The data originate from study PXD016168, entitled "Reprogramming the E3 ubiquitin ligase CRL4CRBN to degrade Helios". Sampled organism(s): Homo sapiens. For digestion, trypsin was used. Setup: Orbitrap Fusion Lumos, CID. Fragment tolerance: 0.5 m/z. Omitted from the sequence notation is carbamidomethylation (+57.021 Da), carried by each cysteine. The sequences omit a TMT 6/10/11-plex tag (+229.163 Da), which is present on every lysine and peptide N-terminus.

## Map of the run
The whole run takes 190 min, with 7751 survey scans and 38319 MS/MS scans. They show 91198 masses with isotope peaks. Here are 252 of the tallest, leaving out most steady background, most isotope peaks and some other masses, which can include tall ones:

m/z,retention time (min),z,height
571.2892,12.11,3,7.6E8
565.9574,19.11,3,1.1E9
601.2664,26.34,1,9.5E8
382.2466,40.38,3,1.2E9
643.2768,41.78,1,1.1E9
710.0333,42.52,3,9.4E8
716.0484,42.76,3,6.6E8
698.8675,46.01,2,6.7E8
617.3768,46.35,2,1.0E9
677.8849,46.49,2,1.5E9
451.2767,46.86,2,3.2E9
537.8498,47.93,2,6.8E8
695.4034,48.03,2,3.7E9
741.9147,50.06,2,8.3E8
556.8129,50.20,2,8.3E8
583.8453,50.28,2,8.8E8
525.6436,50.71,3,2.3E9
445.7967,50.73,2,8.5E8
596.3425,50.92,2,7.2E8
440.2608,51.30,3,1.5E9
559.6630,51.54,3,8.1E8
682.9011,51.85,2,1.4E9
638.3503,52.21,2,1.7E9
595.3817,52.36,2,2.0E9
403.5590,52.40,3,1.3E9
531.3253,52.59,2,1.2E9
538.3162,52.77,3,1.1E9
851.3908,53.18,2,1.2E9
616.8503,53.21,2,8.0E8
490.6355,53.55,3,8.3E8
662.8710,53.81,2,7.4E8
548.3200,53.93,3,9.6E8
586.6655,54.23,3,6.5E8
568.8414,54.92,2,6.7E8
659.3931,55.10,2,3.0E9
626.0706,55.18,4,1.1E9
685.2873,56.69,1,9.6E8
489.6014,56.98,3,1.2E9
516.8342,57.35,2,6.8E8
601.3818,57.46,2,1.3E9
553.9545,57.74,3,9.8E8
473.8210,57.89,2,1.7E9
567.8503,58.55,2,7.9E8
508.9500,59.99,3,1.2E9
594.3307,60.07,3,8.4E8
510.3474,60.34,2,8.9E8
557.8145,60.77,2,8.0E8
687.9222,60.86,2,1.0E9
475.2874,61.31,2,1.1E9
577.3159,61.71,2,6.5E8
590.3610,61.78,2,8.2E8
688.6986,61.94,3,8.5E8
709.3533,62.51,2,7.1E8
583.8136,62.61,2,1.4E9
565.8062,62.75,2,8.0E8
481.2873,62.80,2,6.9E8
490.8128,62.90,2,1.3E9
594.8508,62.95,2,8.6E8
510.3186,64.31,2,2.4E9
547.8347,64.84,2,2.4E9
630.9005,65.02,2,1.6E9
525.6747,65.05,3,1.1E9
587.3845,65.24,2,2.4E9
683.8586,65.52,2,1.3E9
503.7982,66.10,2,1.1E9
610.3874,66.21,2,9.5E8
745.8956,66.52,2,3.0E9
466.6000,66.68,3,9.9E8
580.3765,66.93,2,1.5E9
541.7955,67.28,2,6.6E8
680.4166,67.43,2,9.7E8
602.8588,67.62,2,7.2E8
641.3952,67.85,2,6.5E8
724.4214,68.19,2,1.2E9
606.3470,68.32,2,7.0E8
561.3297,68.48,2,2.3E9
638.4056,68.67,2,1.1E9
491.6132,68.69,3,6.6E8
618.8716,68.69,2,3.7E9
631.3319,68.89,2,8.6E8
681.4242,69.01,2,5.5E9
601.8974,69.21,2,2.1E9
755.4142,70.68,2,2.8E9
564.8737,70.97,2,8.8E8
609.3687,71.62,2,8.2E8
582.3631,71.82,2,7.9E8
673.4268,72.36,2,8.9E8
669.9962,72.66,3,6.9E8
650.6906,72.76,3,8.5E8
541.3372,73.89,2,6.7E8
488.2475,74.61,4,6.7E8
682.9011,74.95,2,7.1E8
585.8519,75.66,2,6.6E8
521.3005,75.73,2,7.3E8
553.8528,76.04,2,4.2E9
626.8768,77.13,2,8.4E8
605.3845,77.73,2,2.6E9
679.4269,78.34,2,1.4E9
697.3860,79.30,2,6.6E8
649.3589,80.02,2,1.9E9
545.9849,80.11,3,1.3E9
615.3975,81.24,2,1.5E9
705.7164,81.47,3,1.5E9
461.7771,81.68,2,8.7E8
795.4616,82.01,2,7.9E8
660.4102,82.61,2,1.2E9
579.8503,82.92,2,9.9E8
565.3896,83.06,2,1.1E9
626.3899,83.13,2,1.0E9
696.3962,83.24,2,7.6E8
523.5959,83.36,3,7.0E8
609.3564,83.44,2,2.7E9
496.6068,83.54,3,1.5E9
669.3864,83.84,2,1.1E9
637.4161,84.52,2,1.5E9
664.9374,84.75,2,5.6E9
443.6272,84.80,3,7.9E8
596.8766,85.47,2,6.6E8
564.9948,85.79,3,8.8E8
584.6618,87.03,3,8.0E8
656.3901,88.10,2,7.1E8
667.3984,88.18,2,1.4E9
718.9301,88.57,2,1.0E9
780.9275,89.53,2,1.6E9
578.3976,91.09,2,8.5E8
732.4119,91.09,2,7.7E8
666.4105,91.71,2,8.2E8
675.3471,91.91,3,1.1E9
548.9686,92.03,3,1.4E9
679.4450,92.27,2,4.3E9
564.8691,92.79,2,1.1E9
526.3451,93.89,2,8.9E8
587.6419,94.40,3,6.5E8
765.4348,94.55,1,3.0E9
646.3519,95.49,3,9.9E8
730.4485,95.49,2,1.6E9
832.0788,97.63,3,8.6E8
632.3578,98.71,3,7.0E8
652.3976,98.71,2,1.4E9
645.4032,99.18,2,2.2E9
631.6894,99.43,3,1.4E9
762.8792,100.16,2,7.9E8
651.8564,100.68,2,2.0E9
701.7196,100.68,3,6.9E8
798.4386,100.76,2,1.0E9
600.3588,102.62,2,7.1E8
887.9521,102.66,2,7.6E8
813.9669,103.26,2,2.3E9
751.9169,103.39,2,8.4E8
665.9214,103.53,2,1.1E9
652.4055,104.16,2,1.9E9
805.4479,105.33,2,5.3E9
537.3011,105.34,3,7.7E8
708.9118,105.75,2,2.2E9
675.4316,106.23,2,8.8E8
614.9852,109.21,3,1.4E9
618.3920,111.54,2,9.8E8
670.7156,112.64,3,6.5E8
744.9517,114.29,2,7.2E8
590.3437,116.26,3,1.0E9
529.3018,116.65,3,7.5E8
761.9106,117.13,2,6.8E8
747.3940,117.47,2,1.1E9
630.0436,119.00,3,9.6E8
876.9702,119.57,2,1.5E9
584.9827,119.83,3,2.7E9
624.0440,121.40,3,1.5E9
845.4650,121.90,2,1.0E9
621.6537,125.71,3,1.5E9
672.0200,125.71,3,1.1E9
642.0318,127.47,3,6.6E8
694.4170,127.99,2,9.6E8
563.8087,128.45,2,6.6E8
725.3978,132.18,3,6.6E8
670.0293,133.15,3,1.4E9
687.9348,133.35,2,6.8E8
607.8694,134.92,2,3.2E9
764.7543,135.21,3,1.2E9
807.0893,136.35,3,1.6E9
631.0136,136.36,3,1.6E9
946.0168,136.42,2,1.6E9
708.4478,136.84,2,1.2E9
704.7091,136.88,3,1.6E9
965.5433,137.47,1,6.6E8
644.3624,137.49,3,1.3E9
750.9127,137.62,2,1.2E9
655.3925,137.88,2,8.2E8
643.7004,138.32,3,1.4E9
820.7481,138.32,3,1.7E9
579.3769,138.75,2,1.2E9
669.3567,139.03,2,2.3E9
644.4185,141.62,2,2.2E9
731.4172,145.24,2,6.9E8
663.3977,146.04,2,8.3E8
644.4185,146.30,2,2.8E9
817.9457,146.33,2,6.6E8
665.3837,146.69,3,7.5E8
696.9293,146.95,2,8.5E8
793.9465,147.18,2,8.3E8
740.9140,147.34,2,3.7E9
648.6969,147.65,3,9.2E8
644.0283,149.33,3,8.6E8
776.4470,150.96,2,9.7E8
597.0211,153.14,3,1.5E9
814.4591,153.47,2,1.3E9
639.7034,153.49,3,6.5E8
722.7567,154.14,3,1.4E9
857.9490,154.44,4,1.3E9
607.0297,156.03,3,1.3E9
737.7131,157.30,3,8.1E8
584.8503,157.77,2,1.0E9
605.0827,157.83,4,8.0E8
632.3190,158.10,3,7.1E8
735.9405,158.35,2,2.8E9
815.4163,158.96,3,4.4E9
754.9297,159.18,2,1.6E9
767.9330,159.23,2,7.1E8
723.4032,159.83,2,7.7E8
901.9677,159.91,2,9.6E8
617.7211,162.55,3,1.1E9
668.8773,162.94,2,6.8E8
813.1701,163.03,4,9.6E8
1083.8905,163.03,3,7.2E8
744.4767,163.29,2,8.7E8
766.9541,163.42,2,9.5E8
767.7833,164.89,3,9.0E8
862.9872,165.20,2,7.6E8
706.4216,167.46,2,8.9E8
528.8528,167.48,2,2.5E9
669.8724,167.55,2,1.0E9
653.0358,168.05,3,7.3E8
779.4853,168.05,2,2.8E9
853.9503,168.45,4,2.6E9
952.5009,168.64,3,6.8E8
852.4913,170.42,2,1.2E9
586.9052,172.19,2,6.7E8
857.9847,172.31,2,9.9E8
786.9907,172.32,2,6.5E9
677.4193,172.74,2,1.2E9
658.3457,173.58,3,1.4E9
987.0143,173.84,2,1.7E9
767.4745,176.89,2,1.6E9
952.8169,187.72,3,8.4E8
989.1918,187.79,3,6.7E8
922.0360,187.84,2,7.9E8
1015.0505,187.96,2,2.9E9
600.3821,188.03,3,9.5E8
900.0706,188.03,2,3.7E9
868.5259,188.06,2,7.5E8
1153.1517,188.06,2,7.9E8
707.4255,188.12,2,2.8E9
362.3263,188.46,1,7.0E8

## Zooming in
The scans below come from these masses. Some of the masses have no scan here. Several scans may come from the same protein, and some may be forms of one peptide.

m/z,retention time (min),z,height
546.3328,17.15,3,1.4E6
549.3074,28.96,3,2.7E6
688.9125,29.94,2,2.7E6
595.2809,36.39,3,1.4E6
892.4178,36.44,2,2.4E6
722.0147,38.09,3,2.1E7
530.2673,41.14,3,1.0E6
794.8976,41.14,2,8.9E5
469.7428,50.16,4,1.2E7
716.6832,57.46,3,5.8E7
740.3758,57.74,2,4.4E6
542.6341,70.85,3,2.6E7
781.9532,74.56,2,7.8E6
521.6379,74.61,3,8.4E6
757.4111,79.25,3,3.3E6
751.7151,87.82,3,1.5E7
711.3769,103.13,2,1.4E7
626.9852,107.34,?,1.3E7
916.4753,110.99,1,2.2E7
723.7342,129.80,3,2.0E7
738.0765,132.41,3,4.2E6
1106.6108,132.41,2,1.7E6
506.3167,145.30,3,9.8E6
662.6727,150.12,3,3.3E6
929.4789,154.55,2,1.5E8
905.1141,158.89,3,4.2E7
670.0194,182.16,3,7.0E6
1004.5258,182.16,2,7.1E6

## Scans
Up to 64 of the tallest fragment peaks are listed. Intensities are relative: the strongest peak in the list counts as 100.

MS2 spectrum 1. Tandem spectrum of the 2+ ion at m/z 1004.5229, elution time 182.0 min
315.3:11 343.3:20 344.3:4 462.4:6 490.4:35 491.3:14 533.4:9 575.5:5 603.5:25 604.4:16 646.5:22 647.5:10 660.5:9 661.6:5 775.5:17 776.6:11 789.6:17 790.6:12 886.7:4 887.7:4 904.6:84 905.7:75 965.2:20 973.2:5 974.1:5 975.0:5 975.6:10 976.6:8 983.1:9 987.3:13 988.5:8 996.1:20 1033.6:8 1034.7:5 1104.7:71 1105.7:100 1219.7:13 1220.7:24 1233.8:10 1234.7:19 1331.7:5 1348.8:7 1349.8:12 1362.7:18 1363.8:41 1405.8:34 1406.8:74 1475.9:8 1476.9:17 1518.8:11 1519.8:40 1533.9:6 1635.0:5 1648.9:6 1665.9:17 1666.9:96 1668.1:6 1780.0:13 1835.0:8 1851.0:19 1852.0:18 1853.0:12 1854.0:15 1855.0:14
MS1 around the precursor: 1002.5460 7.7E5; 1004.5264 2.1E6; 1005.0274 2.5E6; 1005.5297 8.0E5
Candidate sequences: {"IFLGEDAEEEIGTLSR": 0.99}
Protein: Retinoblastoma-like protein 2 (RBL2, Q08999)
Annotated peaks:
315.3 → a1
343.3 → b1
462.4 → a2
490.4 → b2
491.3 → b2 isotope
533.4 → y5
575.5 → a3
603.5 → b3
646.5 → y6
647.5 → y6 isotope
660.5 → b4
775.5 → y7
776.6 → y7 isotope
789.6 → b5
904.6 → b6 or y8
975.6 → b7
1033.6 → y9
1034.7 → y9 isotope
1104.7 → y10
1219.7 → y11
1233.8 → b9
1331.7 → y12-NH3
1348.8 → y12
1362.7 → b10
1405.8 → y13
1475.9 → b11
1518.8 → y14
1648.9 → y15-NH3
1665.9 → y15

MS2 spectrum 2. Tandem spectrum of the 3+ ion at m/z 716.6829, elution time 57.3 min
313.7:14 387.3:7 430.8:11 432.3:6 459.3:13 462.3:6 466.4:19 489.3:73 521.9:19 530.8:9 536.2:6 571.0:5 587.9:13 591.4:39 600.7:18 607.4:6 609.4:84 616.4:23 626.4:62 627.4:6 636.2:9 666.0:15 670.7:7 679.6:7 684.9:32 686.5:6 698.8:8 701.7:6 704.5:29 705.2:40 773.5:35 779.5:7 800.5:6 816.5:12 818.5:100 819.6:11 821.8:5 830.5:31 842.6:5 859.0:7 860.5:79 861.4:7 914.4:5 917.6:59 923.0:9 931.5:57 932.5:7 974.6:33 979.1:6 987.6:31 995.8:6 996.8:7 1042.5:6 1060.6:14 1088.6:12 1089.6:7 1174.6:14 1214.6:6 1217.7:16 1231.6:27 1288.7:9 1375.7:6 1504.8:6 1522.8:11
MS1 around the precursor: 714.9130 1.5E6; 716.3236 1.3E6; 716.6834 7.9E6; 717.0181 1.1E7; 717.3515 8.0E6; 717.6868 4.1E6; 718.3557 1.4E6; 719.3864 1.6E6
Candidate sequences: {"TMELNVGNEASFHGQER": 0.99}
Protein: Telomere-associated protein RIF1 (RIF1, Q5UIP0)
Annotated peaks:
313.7 → y5++
387.3 → y6++
430.8 → y7++
432.3 → y3
462.3 → b2
466.4 → y8++
489.3 → y4
521.9 → y9-H2O++
530.8 → y9++
587.9 → y10++
591.4 → b3
609.4 → b9++
616.4 → y11++
626.4 → y5
627.4 → y5 isotope
666.0 → y12++
679.6 → b11-H2O++
686.5 → b4-H2O
704.5 → b4
773.5 → y6
779.5 → y14++
800.5 → b5-H2O
818.5 → b5
819.6 → b5 isotope
830.5 → b13++
842.6 → y7-H2O
859.0 → b14++
860.5 → y7
861.4 → y7 isotope
917.6 → b6
923.0 → b15++
931.5 → y8
932.5 → y8 isotope
974.6 → b7
987.6 → b16++
1042.5 → y9-H2O
1060.6 → y9
1088.6 → b8
1089.6 → b8 isotope
1174.6 → y10
1214.6 → y11-NH3
1217.7 → b9
1231.6 → y11
1288.7 → b10
1375.7 → b11
1504.8 → b12-H2O
1522.8 → b12

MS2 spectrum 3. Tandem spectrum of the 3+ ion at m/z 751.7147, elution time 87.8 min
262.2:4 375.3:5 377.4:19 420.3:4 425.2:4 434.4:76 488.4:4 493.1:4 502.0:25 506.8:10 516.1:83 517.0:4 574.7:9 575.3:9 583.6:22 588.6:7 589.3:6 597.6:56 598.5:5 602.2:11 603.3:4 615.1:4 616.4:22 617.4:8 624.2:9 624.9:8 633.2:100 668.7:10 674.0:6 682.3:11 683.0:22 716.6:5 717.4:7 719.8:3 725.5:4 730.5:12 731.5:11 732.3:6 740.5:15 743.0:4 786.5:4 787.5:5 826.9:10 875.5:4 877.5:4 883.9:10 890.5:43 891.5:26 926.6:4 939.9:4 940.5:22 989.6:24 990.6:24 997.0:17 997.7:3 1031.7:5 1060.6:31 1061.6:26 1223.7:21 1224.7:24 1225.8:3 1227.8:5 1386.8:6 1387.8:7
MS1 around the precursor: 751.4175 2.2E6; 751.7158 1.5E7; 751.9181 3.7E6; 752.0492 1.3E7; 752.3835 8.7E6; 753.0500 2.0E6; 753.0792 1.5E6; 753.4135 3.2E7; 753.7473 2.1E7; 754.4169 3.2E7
Candidate sequences: {"ATVDHNYYAVCQNLLSR": 0.99}
Protein: Divergent protein kinase domain 2A (DIPK2A, Q8NDZ4)
Annotated peaks:
262.2 → y2
375.3 → y3
377.4 → b5++
434.4 → b6++
488.4 → y4
516.1 → b7++
597.6 → b8++
616.4 → b4
617.4 → b4 isotope
633.2 → b9++
682.3 → b10++
730.5 → y6
826.9 → b12++
883.9 → b13++
890.5 → y7
891.5 → y7 isotope
926.6 → y15++
989.6 → y8
997.0 → b15++
1060.6 → y9
1061.6 → y9 isotope
1223.7 → y10
1386.8 → y11

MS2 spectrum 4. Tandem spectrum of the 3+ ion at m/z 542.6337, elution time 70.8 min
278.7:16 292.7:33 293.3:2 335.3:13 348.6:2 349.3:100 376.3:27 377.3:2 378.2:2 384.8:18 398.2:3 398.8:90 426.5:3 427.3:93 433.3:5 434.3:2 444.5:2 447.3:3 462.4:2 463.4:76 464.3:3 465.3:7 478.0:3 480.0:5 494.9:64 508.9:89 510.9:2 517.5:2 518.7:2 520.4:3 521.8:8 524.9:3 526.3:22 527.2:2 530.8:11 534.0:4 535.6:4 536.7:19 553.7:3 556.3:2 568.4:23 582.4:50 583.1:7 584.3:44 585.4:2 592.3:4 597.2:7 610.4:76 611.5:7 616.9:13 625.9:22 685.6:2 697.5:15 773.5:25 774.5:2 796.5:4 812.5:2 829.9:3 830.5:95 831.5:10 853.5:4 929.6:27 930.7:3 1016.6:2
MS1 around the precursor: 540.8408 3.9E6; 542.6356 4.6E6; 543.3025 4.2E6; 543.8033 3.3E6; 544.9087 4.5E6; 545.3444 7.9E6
Candidate sequences: {"GCHLVGYFSK": 0.99}
Protein: Histone acetyltransferase KAT6A (KAT6A, Q92794) (or a close relative)
Annotated peaks:
292.7 → b3++
349.3 → b4++
376.3 → y1
377.3 → y1 isotope
398.8 → b5++
427.3 → b6++
447.3 → b2
463.4 → y2
464.3 → y2 isotope
465.3 → y6++
508.9 → b7++
521.8 → y7++
536.7 → p-H2O+++
556.3 → a3
582.4 → b8++
584.3 → b3
585.4 → b3 isotope
610.4 → y3
611.5 → y3 isotope
616.9 → b9-H2O++
625.9 → b9++
697.5 → b4
773.5 → y4
774.5 → y4 isotope
796.5 → b5
812.5 → y5-H2O
830.5 → y5
831.5 → y5 isotope
853.5 → b6
929.6 → y6
930.7 → y6 isotope
1016.6 → b7

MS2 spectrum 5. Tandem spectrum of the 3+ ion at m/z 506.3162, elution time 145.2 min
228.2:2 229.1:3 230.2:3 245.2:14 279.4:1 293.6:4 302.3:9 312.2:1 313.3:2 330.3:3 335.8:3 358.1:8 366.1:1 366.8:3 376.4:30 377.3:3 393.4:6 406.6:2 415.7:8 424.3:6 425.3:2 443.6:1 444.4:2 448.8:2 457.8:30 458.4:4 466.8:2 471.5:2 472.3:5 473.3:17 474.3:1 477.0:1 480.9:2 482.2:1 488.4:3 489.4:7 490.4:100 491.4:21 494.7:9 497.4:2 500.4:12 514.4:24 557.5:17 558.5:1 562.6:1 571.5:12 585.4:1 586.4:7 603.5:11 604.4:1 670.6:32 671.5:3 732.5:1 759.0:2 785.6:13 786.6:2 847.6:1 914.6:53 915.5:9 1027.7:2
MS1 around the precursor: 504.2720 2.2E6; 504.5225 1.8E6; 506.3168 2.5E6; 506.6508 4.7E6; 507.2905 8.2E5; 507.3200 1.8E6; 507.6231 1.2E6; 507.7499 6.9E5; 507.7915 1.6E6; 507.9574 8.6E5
Candidate sequences: {"TLLIDELNK": 0.99}
Protein: Anillin (ANLN, Q9NQW6)
Annotated peaks:
302.3 → y3++
335.8 → b4++
366.8 → y4++
376.4 → y1
377.3 → y1 isotope
393.4 → b5++
424.3 → y5++
457.8 → b6++
473.3 → y2-NH3
474.3 → y2-NH3 isotope
490.4 → y2
491.4 → y2 isotope
500.4 → p-H2O+++
514.4 → b7++
557.5 → b3
558.5 → b3 isotope
571.5 → b8++
586.4 → y3-NH3
603.5 → y3
604.4 → y3 isotope
670.6 → b4
671.5 → b4 isotope
732.5 → y4
785.6 → b5
786.6 → b5 isotope
847.6 → y5
914.6 → b6
915.5 → b6 isotope
1027.7 → b7

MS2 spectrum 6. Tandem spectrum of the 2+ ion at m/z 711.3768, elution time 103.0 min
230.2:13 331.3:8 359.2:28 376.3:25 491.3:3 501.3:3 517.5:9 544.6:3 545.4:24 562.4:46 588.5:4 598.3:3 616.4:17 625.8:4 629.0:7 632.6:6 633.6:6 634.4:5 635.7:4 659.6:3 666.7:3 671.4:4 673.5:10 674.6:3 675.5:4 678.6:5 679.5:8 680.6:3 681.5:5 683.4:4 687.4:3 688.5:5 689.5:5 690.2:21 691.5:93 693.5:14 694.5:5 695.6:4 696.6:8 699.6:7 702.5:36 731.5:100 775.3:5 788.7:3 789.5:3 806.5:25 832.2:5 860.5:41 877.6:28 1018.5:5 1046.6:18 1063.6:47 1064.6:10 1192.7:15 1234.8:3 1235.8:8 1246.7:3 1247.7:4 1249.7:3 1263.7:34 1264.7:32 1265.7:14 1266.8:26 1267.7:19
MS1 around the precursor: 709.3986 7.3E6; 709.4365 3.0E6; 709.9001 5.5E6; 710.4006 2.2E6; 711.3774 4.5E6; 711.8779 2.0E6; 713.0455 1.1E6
Candidate sequences: {"EWADEWK": 0.99}
Protein: Protein CBFA2T2 (CBFA2T2, O43439)
Annotated peaks:
331.3 → a1
359.2 → b1
376.3 → y1
517.5 → a2
545.4 → b2
562.4 → y2
588.5 → a3
598.3 → b3-H2O
616.4 → b3
673.5 → y3-H2O
674.6 → y3-H2O isotope
691.5 → y3
702.5 → p-H2O++
731.5 → b4
789.5 → y4-NH3
806.5 → y4
860.5 → b5
877.6 → y5
1046.6 → b6 or y6-NH3
1063.6 → y6
1064.6 → y6 isotope

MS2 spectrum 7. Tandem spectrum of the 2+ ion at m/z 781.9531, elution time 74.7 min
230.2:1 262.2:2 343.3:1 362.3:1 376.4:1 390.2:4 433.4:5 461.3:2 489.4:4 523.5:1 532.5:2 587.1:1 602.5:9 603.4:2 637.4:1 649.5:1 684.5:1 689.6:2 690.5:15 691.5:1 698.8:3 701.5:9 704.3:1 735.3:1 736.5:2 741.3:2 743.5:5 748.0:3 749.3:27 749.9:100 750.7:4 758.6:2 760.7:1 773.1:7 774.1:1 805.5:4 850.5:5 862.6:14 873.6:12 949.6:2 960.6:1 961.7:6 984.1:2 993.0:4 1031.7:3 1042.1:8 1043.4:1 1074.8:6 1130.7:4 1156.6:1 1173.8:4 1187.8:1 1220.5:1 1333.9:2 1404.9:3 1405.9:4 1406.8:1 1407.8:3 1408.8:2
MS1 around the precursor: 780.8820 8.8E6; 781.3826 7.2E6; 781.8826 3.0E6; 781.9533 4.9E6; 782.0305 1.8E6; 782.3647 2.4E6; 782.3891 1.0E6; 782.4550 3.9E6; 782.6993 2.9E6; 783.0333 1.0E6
Candidate sequences: {"CVLVGDSAVGK": 0.99}
Protein: Rho-related GTP-binding protein RhoH (RHOH, Q15669)
Annotated peaks:
376.4 → y1
390.2 → b1
433.4 → y2
489.4 → b2
532.5 → y3
602.5 → b3
690.5 → y5
691.5 → y5 isotope
701.5 → b4
758.6 → b5
773.1 → p-H2O++
805.5 → y6
862.6 → y7
873.6 → b6
960.6 → b7
961.7 → y8
1031.7 → b8
1074.8 → y9
1130.7 → b9
1173.8 → y10
1187.8 → b10

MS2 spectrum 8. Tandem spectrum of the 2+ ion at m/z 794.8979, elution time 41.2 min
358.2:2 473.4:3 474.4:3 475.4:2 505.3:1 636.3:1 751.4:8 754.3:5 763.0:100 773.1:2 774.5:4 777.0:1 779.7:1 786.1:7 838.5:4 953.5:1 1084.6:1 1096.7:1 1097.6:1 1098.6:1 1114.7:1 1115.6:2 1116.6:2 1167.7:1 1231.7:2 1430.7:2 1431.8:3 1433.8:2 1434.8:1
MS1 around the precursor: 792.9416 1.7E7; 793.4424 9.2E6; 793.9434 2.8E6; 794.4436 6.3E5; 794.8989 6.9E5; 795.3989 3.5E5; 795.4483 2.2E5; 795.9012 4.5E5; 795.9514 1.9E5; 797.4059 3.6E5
Candidate sequences: {"QFMDNM(ox)SGGK": 0.90}
Protein: Mediator of RNA polymerase II transcription subunit 13 (MED13, Q9UHV7)
Annotated peaks:
473.4 → y3-NH3
636.3 → b3
751.4 → b4
786.1 → p-H2O++
838.5 → y6

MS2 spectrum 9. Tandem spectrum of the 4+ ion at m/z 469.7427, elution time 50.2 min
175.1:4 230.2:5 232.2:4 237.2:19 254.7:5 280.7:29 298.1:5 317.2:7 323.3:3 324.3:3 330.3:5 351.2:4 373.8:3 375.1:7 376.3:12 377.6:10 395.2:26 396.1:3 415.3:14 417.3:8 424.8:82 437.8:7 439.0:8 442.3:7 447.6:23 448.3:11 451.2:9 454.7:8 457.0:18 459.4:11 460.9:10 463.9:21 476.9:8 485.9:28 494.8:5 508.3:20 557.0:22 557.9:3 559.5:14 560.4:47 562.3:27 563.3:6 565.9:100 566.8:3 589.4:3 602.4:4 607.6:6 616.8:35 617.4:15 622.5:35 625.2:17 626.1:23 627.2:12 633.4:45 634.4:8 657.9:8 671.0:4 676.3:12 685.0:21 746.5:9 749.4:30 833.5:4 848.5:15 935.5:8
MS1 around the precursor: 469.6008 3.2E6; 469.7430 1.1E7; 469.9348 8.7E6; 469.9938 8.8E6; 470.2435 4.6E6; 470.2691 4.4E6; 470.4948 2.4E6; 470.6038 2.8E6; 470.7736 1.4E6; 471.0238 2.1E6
Candidate sequences: {"AFNALCHSTHLYGR": 0.99}
Protein: Probable RNA-binding protein 19 (RBM19, Q9Y4C8)
Annotated peaks:
175.1 → y1
232.2 → y2
254.7 → y4++
323.3 → y5++
395.2 → y3
396.1 → y3 isotope
415.3 → y10+++
417.3 → y7++
439.0 → y11+++
448.3 → b2
457.0 → b10+++
485.9 → y8++
508.3 → y4
557.0 → b8-H2O++ or y9-H2O++
562.3 → b3
563.3 → b3 isotope
565.9 → y9++ or b8++
622.5 → y10++
633.4 → b4
634.4 → b4 isotope
657.9 → y11++
685.0 → b10++
746.5 → y6 or b5
833.5 → y7

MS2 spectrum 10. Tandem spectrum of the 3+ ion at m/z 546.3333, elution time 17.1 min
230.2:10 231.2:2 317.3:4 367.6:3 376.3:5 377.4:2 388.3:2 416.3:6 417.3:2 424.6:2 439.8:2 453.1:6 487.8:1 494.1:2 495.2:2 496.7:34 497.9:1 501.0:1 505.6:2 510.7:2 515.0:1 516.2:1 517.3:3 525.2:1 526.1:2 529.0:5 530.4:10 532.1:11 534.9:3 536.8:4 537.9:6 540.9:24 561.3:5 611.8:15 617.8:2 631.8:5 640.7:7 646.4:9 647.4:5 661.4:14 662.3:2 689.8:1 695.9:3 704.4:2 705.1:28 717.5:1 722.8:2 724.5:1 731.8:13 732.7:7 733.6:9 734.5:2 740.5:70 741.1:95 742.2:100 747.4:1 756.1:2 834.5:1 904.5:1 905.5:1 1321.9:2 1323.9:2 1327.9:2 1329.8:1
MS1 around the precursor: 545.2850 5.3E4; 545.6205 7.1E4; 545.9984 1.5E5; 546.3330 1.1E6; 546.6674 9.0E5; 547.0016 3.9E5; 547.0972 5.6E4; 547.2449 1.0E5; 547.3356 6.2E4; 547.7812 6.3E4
Candidate sequences: {"SVTESGNKK": 0.99}
Protein: Telomere-associated protein RIF1 (RIF1, Q5UIP0)
Annotated peaks:
317.3 → b1
376.3 → y1
377.4 → y1 isotope
416.3 → b2
496.7 → y5++
517.3 → b3
611.8 → y7++
646.4 → b4
647.4 → b4 isotope
661.4 → y8++
733.6 → y2
734.5 → y2 isotope

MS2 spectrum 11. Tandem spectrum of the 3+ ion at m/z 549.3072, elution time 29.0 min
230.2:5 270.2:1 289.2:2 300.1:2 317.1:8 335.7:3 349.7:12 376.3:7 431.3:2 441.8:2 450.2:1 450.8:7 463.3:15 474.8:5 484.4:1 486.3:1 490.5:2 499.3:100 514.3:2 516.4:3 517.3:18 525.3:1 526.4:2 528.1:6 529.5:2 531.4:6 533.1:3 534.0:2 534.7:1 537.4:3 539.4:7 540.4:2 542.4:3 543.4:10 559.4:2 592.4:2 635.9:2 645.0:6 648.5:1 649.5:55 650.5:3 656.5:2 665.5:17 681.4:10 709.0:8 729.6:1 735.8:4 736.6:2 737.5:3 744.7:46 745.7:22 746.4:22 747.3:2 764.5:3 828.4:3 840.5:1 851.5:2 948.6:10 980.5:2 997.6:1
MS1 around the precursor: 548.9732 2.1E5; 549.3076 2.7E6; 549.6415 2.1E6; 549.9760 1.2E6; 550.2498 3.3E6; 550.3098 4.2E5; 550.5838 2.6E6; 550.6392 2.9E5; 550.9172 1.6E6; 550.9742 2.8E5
Candidate sequences: {"SPQRPSDWSK": 0.99}
Protein: Telomere-associated protein RIF1 (RIF1, Q5UIP0)
Annotated peaks:
317.1 → b1
349.7 → b4++
376.3 → y1
463.3 → y2
474.8 → y6++
499.3 → b7++
542.4 → b3
543.4 → p-H2O+++
592.4 → b8++
635.9 → b9++
649.5 → y3
650.5 → y3 isotope
665.5 → y9++
681.4 → b4-NH3
746.4 → y4-H2O
747.3 → y4-H2O isotope
764.5 → y4
851.5 → y5
948.6 → y6
997.6 → b7

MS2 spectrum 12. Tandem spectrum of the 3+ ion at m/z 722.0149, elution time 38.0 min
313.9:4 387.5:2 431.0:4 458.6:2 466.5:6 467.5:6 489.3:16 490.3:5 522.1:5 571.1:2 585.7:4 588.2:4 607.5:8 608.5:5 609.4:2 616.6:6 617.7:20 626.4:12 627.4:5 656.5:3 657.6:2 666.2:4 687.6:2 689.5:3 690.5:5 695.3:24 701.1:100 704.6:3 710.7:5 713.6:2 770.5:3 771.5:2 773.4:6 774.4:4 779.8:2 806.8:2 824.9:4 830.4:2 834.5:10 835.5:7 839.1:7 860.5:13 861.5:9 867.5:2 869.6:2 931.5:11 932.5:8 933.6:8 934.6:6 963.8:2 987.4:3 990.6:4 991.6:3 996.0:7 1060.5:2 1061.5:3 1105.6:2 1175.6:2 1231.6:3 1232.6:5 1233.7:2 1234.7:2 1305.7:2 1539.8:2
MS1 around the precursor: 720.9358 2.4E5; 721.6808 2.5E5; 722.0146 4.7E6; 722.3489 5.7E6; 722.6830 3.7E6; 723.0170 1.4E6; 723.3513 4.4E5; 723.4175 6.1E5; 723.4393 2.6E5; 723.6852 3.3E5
Against scan 2, this peptide measures about 16.00 Da heavier. Shared peaks include scan 2's y6, y7, y7++, y8, y8++, y9, y11 and y11++. Moved by the same mass, divided by the ion's charge: that scan's b5 to 834.5, b6 to 933.6, b7 to 990.6, b9++ to 617.7.
Candidate sequences: {"TM(ox)ELNVGNEASFHGQER": 0.99}
Protein: Telomere-associated protein RIF1 (RIF1, Q5UIP0)
Annotated peaks:
313.9 → y5++
431.0 → y7++
466.5 → y8++
489.3 → y4
490.3 → y4 isotope
616.6 → y11++
617.7 → b9++
626.4 → y5
627.4 → y5 isotope
773.4 → y6
774.4 → y6 isotope
834.5 → b5
835.5 → b5 isotope
860.5 → y7
861.5 → y7 isotope
931.5 → y8
932.5 → y8 isotope
933.6 → b6
934.6 → b6 isotope
990.6 → b7
991.6 → b7 isotope
1060.5 → y9
1231.6 → y11

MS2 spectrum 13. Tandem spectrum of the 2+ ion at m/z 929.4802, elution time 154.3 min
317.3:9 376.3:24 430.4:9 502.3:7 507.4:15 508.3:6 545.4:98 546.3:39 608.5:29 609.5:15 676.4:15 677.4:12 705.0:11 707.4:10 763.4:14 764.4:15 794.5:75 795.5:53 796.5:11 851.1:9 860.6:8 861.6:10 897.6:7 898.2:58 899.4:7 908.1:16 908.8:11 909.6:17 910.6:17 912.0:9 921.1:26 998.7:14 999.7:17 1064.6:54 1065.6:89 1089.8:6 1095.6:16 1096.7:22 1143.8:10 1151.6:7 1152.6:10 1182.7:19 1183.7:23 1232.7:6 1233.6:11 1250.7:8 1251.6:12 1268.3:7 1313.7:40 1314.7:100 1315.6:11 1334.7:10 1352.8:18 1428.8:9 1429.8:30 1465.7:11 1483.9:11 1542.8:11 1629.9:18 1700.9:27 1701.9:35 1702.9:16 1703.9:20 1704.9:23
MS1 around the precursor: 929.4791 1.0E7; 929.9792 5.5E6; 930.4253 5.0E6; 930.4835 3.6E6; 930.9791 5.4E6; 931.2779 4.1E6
Candidate sequences: {"SIDMSWDSVTMK": 0.99}
Protein: Poly(U)-binding-splicing factor PUF60 (PUF60, Q9UHX1)
Annotated peaks:
317.3 → b1
376.3 → y1
430.4 → b2
507.4 → y2
508.3 → y2 isotope
545.4 → b3
546.3 → b3 isotope
608.5 → y3
609.5 → y3 isotope
676.4 → b4
707.4 → y4
763.4 → b5
794.5 → y5
909.6 → y6
1064.6 → b7
1095.6 → y7
1151.6 → b8
1182.7 → y8
1232.7 → b9-H2O
1250.7 → b9
1313.7 → y9
1428.8 → y10

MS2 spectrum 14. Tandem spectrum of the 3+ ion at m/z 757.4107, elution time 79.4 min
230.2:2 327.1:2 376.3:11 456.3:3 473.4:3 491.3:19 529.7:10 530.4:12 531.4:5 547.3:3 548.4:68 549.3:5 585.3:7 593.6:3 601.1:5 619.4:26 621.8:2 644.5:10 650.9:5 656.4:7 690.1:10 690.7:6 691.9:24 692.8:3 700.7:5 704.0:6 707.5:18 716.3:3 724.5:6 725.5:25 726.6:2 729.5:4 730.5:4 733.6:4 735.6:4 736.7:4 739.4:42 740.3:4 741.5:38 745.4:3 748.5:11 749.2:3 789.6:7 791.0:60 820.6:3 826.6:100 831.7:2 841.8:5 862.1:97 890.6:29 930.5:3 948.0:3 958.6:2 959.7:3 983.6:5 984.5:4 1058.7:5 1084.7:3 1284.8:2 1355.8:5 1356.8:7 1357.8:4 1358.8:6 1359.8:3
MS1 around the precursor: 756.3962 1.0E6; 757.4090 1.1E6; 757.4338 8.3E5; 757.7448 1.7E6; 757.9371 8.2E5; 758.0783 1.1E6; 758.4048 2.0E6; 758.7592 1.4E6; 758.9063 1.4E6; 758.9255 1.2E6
Candidate sequences: {"GQQGGGSEPAAAAAVVAAGDK": 0.90}
Protein: Poly(U)-binding-splicing factor PUF60 (PUF60, Q9UHX1)
Annotated peaks:
376.3 → y1
473.4 → y2-H2O
491.3 → y2
530.4 → y3-H2O
548.4 → y3
549.3 → y3 isotope
585.3 → b11++
619.4 → y4
656.4 → b13++
691.9 → b14++
735.6 → y14++
741.5 → b15++
789.6 → y6
791.0 → b16++
826.6 → b17++
862.1 → b18++
890.6 → b19++
930.5 → b8
948.0 → b20++
959.7 → y8
1084.7 → y10-NH3

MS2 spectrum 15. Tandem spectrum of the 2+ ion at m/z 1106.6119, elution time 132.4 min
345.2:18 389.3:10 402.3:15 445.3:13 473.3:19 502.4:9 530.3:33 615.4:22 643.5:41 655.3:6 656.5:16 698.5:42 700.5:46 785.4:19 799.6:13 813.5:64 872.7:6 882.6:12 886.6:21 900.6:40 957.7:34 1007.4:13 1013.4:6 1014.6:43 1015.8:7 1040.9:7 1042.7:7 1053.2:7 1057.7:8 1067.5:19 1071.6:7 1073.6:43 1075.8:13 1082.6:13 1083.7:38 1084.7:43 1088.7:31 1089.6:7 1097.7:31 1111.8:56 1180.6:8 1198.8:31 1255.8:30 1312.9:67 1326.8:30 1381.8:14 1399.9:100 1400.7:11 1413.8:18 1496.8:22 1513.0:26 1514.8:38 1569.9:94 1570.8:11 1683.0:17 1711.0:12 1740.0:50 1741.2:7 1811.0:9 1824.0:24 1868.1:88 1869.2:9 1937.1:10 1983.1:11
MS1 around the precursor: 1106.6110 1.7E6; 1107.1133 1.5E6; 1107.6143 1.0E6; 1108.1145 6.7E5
Candidate sequences: {"DGAGLGLSGGSPGASTPVLLTR": 0.99}
Protein: FHF complex subunit HOOK-interacting protein 1B (FHIP1B, Q8N612)
Annotated peaks:
345.2 → b1
389.3 → y3
402.3 → b2
445.3 → a3
473.3 → b3
502.4 → y4
530.3 → b4
615.4 → a5
643.5 → b5
698.5 → y6
700.5 → b6
785.4 → y17++ or a7
799.6 → y7
813.5 → b7
872.7 → a8
882.6 → b8-H2O
886.6 → y8
900.6 → b8
957.7 → y9
1014.6 → b10 or y10
1083.7 → b11-H2O
1097.7 → p-H2O++
1111.8 → y11
1198.8 → y12
1255.8 → y13
1312.9 → y14
1326.8 → b14
1381.8 → y15-H2O
1399.9 → y15
1400.7 → y15 isotope
1413.8 → b15
1496.8 → b16-H2O
1513.0 → y16
1514.8 → b16
1569.9 → y17
1570.8 → y17 isotope
1683.0 → y18
1711.0 → b18
1740.0 → y19
1741.2 → y19 isotope
1811.0 → y20
1824.0 → b19
1868.1 → y21
1869.2 → y21 isotope
1937.1 → b20

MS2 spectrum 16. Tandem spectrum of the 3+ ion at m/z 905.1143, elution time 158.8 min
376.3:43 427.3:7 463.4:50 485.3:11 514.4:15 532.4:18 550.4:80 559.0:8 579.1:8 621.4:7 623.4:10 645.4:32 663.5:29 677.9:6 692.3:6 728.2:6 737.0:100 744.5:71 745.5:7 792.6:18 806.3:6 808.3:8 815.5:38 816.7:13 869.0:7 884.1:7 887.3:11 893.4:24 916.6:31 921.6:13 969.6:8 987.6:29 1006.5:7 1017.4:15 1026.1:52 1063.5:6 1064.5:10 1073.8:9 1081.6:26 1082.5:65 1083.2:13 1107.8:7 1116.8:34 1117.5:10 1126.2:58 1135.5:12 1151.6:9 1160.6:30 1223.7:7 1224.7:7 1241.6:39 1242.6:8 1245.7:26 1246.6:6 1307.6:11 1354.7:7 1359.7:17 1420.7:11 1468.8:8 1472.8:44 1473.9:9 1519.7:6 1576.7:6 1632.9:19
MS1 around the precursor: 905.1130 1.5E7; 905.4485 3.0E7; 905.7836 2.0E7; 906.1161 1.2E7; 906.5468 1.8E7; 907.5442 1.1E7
Candidate sequences: {"CAALVATAEENLCCEELSSK": 0.99}
Protein: Telomere-associated protein RIF1 (RIF1, Q5UIP0)
Annotated peaks:
376.3 → y1
463.4 → y2
514.4 → b3-H2O
532.4 → b3
550.4 → y3
559.0 → b9++
621.4 → y8++
623.4 → b10++
645.4 → b4
663.5 → y4
677.9 → y9++
728.2 → b12-H2O++
737.0 → b12++
744.5 → b5
745.5 → b5 isotope
792.6 → y5
815.5 → b6
916.6 → b7
921.6 → y6
969.6 → b8-H2O
987.6 → b8
1026.1 → b16++
1063.5 → y7-H2O
1064.5 → y7-NH3
1073.8 → b17-H2O++
1081.6 → y7
1082.5 → b17++
1116.8 → b9
1126.2 → b18++
1160.6 → b19-H2O++
1223.7 → y8-H2O
1224.7 → y8-H2O isotope
1241.6 → y8
1242.6 → y8 isotope
1245.7 → b10
1246.6 → b10 isotope
1354.7 → y9
1359.7 → b11
1468.8 → y10
1472.8 → b12
1473.9 → b12 isotope
1632.9 → b13

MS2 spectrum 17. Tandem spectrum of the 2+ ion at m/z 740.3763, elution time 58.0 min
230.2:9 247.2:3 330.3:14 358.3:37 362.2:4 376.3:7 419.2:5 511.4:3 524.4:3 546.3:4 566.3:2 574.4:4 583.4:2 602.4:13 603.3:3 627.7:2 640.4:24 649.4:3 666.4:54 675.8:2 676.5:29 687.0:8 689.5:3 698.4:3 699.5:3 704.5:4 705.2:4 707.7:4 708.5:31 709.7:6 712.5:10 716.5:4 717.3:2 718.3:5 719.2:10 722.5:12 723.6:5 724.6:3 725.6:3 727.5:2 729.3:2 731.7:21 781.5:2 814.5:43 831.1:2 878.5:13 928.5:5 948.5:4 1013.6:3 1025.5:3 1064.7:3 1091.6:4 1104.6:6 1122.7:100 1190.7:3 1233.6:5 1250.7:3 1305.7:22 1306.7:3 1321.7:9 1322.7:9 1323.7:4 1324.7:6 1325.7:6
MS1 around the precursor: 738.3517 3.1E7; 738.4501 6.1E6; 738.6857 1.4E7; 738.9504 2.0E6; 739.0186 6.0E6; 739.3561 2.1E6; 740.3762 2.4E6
Candidate sequences: {"QPFPDNYVDR": 0.99}
Protein: Phosphatidylinositol N-acetylglucosaminyltransferase subunit C (PIGC, Q92535)
Annotated peaks:
330.3 → a1
358.3 → b1
574.4 → a3
602.4 → b3
603.3 → b3 isotope
649.4 → y5-NH3
666.4 → y5
699.5 → b4
731.7 → p-H2O++
781.5 → y6
814.5 → b5
878.5 → y7
928.5 → b6
1025.5 → y8
1091.6 → b7
1104.6 → y9-H2O
1122.7 → y9
1190.7 → b8
1305.7 → b9
1306.7 → b9 isotope

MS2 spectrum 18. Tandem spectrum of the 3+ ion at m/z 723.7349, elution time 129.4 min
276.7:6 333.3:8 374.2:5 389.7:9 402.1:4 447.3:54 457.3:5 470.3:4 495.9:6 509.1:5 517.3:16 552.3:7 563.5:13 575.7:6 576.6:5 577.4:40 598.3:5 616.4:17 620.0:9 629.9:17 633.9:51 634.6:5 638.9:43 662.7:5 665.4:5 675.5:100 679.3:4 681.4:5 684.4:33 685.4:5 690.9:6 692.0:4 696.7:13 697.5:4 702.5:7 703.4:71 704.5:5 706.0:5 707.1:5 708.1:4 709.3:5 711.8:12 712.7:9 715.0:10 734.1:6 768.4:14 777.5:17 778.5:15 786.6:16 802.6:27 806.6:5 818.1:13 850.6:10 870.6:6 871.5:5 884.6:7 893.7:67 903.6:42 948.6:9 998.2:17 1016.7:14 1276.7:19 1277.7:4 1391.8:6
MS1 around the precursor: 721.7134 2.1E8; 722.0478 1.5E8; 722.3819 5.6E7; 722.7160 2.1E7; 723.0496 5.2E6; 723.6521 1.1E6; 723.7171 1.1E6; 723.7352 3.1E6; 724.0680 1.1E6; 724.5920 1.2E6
Candidate sequences: {"GHQLLDPYLTVSVDQVR": 0.99}
Protein: Protein kinase C eta type (PRKCH, P24723)
Annotated peaks:
276.7 → b3++
333.3 → b4++
389.7 → b5++
447.3 → b6++
495.9 → b7++
509.1 → y9++
517.3 → y4
552.3 → b3
577.4 → b8++
616.4 → y5
629.9 → y11-H2O++
633.9 → b9++
638.9 → y11++
665.4 → b4
675.5 → b10-H2O++
684.4 → b10++
696.7 → y12++
703.4 → y6
704.5 → y6 isotope
734.1 → b11++
768.4 → b12-H2O++
777.5 → b12++
802.6 → y7
818.1 → b13-H2O++
884.6 → b14++
893.7 → b6
903.6 → y8
948.6 → b15++
998.2 → b16++
1016.7 → y9
1276.7 → y11
1277.7 → y11 isotope
1391.8 → y12

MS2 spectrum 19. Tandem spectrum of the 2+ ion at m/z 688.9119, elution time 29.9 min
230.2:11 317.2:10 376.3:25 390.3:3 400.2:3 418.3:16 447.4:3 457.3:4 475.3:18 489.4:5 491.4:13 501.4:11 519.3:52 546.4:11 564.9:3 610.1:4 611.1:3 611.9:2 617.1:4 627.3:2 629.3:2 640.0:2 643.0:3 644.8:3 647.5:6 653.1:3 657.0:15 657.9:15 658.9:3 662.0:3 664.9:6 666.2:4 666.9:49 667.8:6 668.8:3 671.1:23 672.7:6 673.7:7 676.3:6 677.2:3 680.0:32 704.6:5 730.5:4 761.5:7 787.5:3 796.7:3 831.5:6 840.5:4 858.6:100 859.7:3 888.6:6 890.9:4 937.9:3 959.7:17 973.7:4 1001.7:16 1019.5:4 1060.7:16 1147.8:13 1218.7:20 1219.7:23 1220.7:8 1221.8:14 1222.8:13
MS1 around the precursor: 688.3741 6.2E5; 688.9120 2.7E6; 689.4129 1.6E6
Candidate sequences: {"STTPGGTGIK": 0.99}
Protein: Anillin (ANLN, Q9NQW6)
Annotated peaks:
317.2 → b1
376.3 → y1
390.3 → a2
400.2 → b2-H2O
418.3 → b2
489.4 → y2
491.4 → a3
501.4 → b3-H2O
519.3 → b3
546.4 → y3
647.5 → y4
680.0 → p-H2O++
704.6 → y5
730.5 → b6
761.5 → y6
831.5 → b7
840.5 → y7-H2O
858.6 → y7
859.7 → y7 isotope
888.6 → b8
959.7 → y8
973.7 → a9
1001.7 → b9
1060.7 → y9

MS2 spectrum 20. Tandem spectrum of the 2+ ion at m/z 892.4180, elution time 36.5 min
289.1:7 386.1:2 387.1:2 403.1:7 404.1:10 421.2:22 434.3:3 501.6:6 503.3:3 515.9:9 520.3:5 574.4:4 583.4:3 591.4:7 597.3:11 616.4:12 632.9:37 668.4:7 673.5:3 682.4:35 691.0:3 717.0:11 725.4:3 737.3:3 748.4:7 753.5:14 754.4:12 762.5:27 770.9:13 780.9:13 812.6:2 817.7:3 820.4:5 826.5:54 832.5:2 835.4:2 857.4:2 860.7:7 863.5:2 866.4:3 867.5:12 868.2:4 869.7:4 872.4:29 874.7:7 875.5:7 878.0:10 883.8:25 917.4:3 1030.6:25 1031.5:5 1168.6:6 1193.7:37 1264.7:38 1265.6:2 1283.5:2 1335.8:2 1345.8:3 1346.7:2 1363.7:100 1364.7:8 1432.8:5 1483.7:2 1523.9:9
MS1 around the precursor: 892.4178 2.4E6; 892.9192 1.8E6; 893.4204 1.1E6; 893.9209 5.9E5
Relative to scan 3, the neutral mass is about 469.30 Da lighter. Shared peaks include that scan's b4, b7++, b8++, b9++, b10++ and b12++. Shifted by that mass, divided by the ion's charge: that scan's b15++ to 762.5 (b11++ here), y7 to 421.2 (y3 here), y8 to 520.3 (y4 here), y9 to 591.4 (y5 here), y10 to 754.4 (y6 here).
Candidate sequences: {"ATVDHNYYAVCQN": 0.99}
Protein: Divergent protein kinase domain 2A (DIPK2A, Q8NDZ4)
Annotated peaks:
403.1 → y3-H2O
404.1 → y3-NH3
421.2 → y3
503.3 → y4-NH3
515.9 → b7++
520.3 → y4
574.4 → y5-NH3
591.4 → y5
597.3 → b8++
616.4 → b4
632.9 → b9++
682.4 → b10++
725.4 → a5
737.3 → y6-NH3
753.5 → b5
754.4 → y6
762.5 → b11++
826.5 → b12++
867.5 → b6
917.4 → y7
1030.6 → b7
1168.6 → y9
1193.7 → b8
1264.7 → b9
1283.5 → y10
1335.8 → a10
1345.8 → b10-H2O
1363.7 → b10
1483.7 → y12
1523.9 → b11

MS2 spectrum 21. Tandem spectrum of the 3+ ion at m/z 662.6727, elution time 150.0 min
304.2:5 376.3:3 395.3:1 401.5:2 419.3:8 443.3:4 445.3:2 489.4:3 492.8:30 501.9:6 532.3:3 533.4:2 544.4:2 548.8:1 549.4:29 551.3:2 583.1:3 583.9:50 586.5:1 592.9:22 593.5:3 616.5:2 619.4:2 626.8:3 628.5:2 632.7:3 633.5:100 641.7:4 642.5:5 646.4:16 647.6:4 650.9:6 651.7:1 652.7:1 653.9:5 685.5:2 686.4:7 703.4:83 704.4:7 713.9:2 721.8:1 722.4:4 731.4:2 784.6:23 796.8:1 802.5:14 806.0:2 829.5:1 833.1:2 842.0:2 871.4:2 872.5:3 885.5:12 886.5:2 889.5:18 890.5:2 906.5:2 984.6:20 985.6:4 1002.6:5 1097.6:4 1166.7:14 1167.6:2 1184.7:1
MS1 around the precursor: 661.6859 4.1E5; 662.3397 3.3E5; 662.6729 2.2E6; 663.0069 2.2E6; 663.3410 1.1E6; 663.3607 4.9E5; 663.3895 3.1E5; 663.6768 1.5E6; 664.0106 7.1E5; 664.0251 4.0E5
Candidate sequences: {"AYEEYVLSVGNLDER": 0.99}
Protein: Retinoblastoma-like protein 2 (RBL2, Q08999)
Annotated peaks:
304.2 → y2
419.3 → y3
445.3 → y8++
492.8 → b6++ or y9-H2O++
501.9 → y9++
532.3 → y4
549.4 → b7++
551.3 → y10++
583.9 → b8-H2O++
592.9 → b8++
642.5 → b9++
646.4 → y5
685.5 → y6-H2O
686.4 → y6-NH3
703.4 → y6
722.4 → b4
784.6 → b12++
802.5 → y7
833.1 → b13-H2O++
872.5 → y8-NH3
885.5 → b5
886.5 → b5 isotope
889.5 → y8
890.5 → y8 isotope
906.5 → b14++
984.6 → b6
1002.6 → y9
1097.6 → b7
1166.7 → b8-H2O
1167.6 → b8-H2O isotope
1184.7 → b8

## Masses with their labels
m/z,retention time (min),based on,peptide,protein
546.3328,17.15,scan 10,SVTESGNKK,RIF1
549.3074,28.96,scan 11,SPQRPSDWSK,RIF1
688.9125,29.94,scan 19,STTPGGTGIK,ANLN
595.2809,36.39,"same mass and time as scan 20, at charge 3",ATVDHNYYAVCQN,DIPK2A
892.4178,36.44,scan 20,ATVDHNYYAVCQN,DIPK2A
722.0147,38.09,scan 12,TM(ox)ELNVGNEASFHGQER,RIF1
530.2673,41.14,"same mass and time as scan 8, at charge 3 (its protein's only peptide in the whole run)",QFMDNM(ox)SGGK,MED13 (rests on one peptide)
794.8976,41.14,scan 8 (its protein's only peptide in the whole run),QFMDNM(ox)SGGK,MED13 (rests on one peptide)
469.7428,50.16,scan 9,AFNALCHSTHLYGR,RBM19
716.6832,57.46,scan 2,TMELNVGNEASFHGQER,RIF1
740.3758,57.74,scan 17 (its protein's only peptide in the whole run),QPFPDNYVDR,PIGC (rests on one peptide)
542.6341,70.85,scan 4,GCHLVGYFSK,KAT6A (or a close relative)
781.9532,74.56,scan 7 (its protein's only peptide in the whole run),CVLVGDSAVGK,RHOH (rests on one peptide)
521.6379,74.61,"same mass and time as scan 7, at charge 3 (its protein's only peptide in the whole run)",CVLVGDSAVGK,RHOH (rests on one peptide)
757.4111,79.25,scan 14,GQQGGGSEPAAAAAVVAAGDK,PUF60
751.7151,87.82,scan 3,ATVDHNYYAVCQNLLSR,DIPK2A
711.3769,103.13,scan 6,EWADEWK,CBFA2T2
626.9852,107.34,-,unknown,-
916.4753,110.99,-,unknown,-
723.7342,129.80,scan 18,GHQLLDPYLTVSVDQVR,PRKCH
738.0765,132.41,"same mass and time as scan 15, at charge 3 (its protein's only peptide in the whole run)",DGAGLGLSGGSPGASTPVLLTR,FHIP1B (rests on one peptide)
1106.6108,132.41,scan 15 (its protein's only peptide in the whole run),DGAGLGLSGGSPGASTPVLLTR,FHIP1B (rests on one peptide)
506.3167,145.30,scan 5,TLLIDELNK,ANLN
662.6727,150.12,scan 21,AYEEYVLSVGNLDER,RBL2
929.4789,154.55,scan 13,SIDMSWDSVTMK,PUF60
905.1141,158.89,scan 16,CAALVATAEENLCCEELSSK,RIF1
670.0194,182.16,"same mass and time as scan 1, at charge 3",IFLGEDAEEEIGTLSR,RBL2
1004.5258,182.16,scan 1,IFLGEDAEEEIGTLSR,RBL2

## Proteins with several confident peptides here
- Scans 1 and 21: 2 peptides of Retinoblastoma-like protein 2 (RBL2, Q08999). These scans cover residues 337-367 of its 1139 residues.
- Scans 2, 10, 11, 12 and 16: 4 peptides of Telomere-associated protein RIF1 (RIF1, Q5UIP0). These scans cover residues 511-519, 718-737, 782-791 and 1916-1932 of its 2472 residues.
- Scans 3 and 20: 2 peptides of Divergent protein kinase domain 2A (DIPK2A, Q8NDZ4). These scans cover residues 354-370 of its 430 residues.
- Scans 5 and 19: 2 peptides of Anillin (ANLN, Q9NQW6). These scans cover residues 362-371 and 771-779 of its 1124 residues.
- Scans 13 and 14: 2 peptides of Poly(U)-binding-splicing factor PUF60 (PUF60, Q9UHX1). These scans cover residues 12-32 and 157-168 of its 559 residues.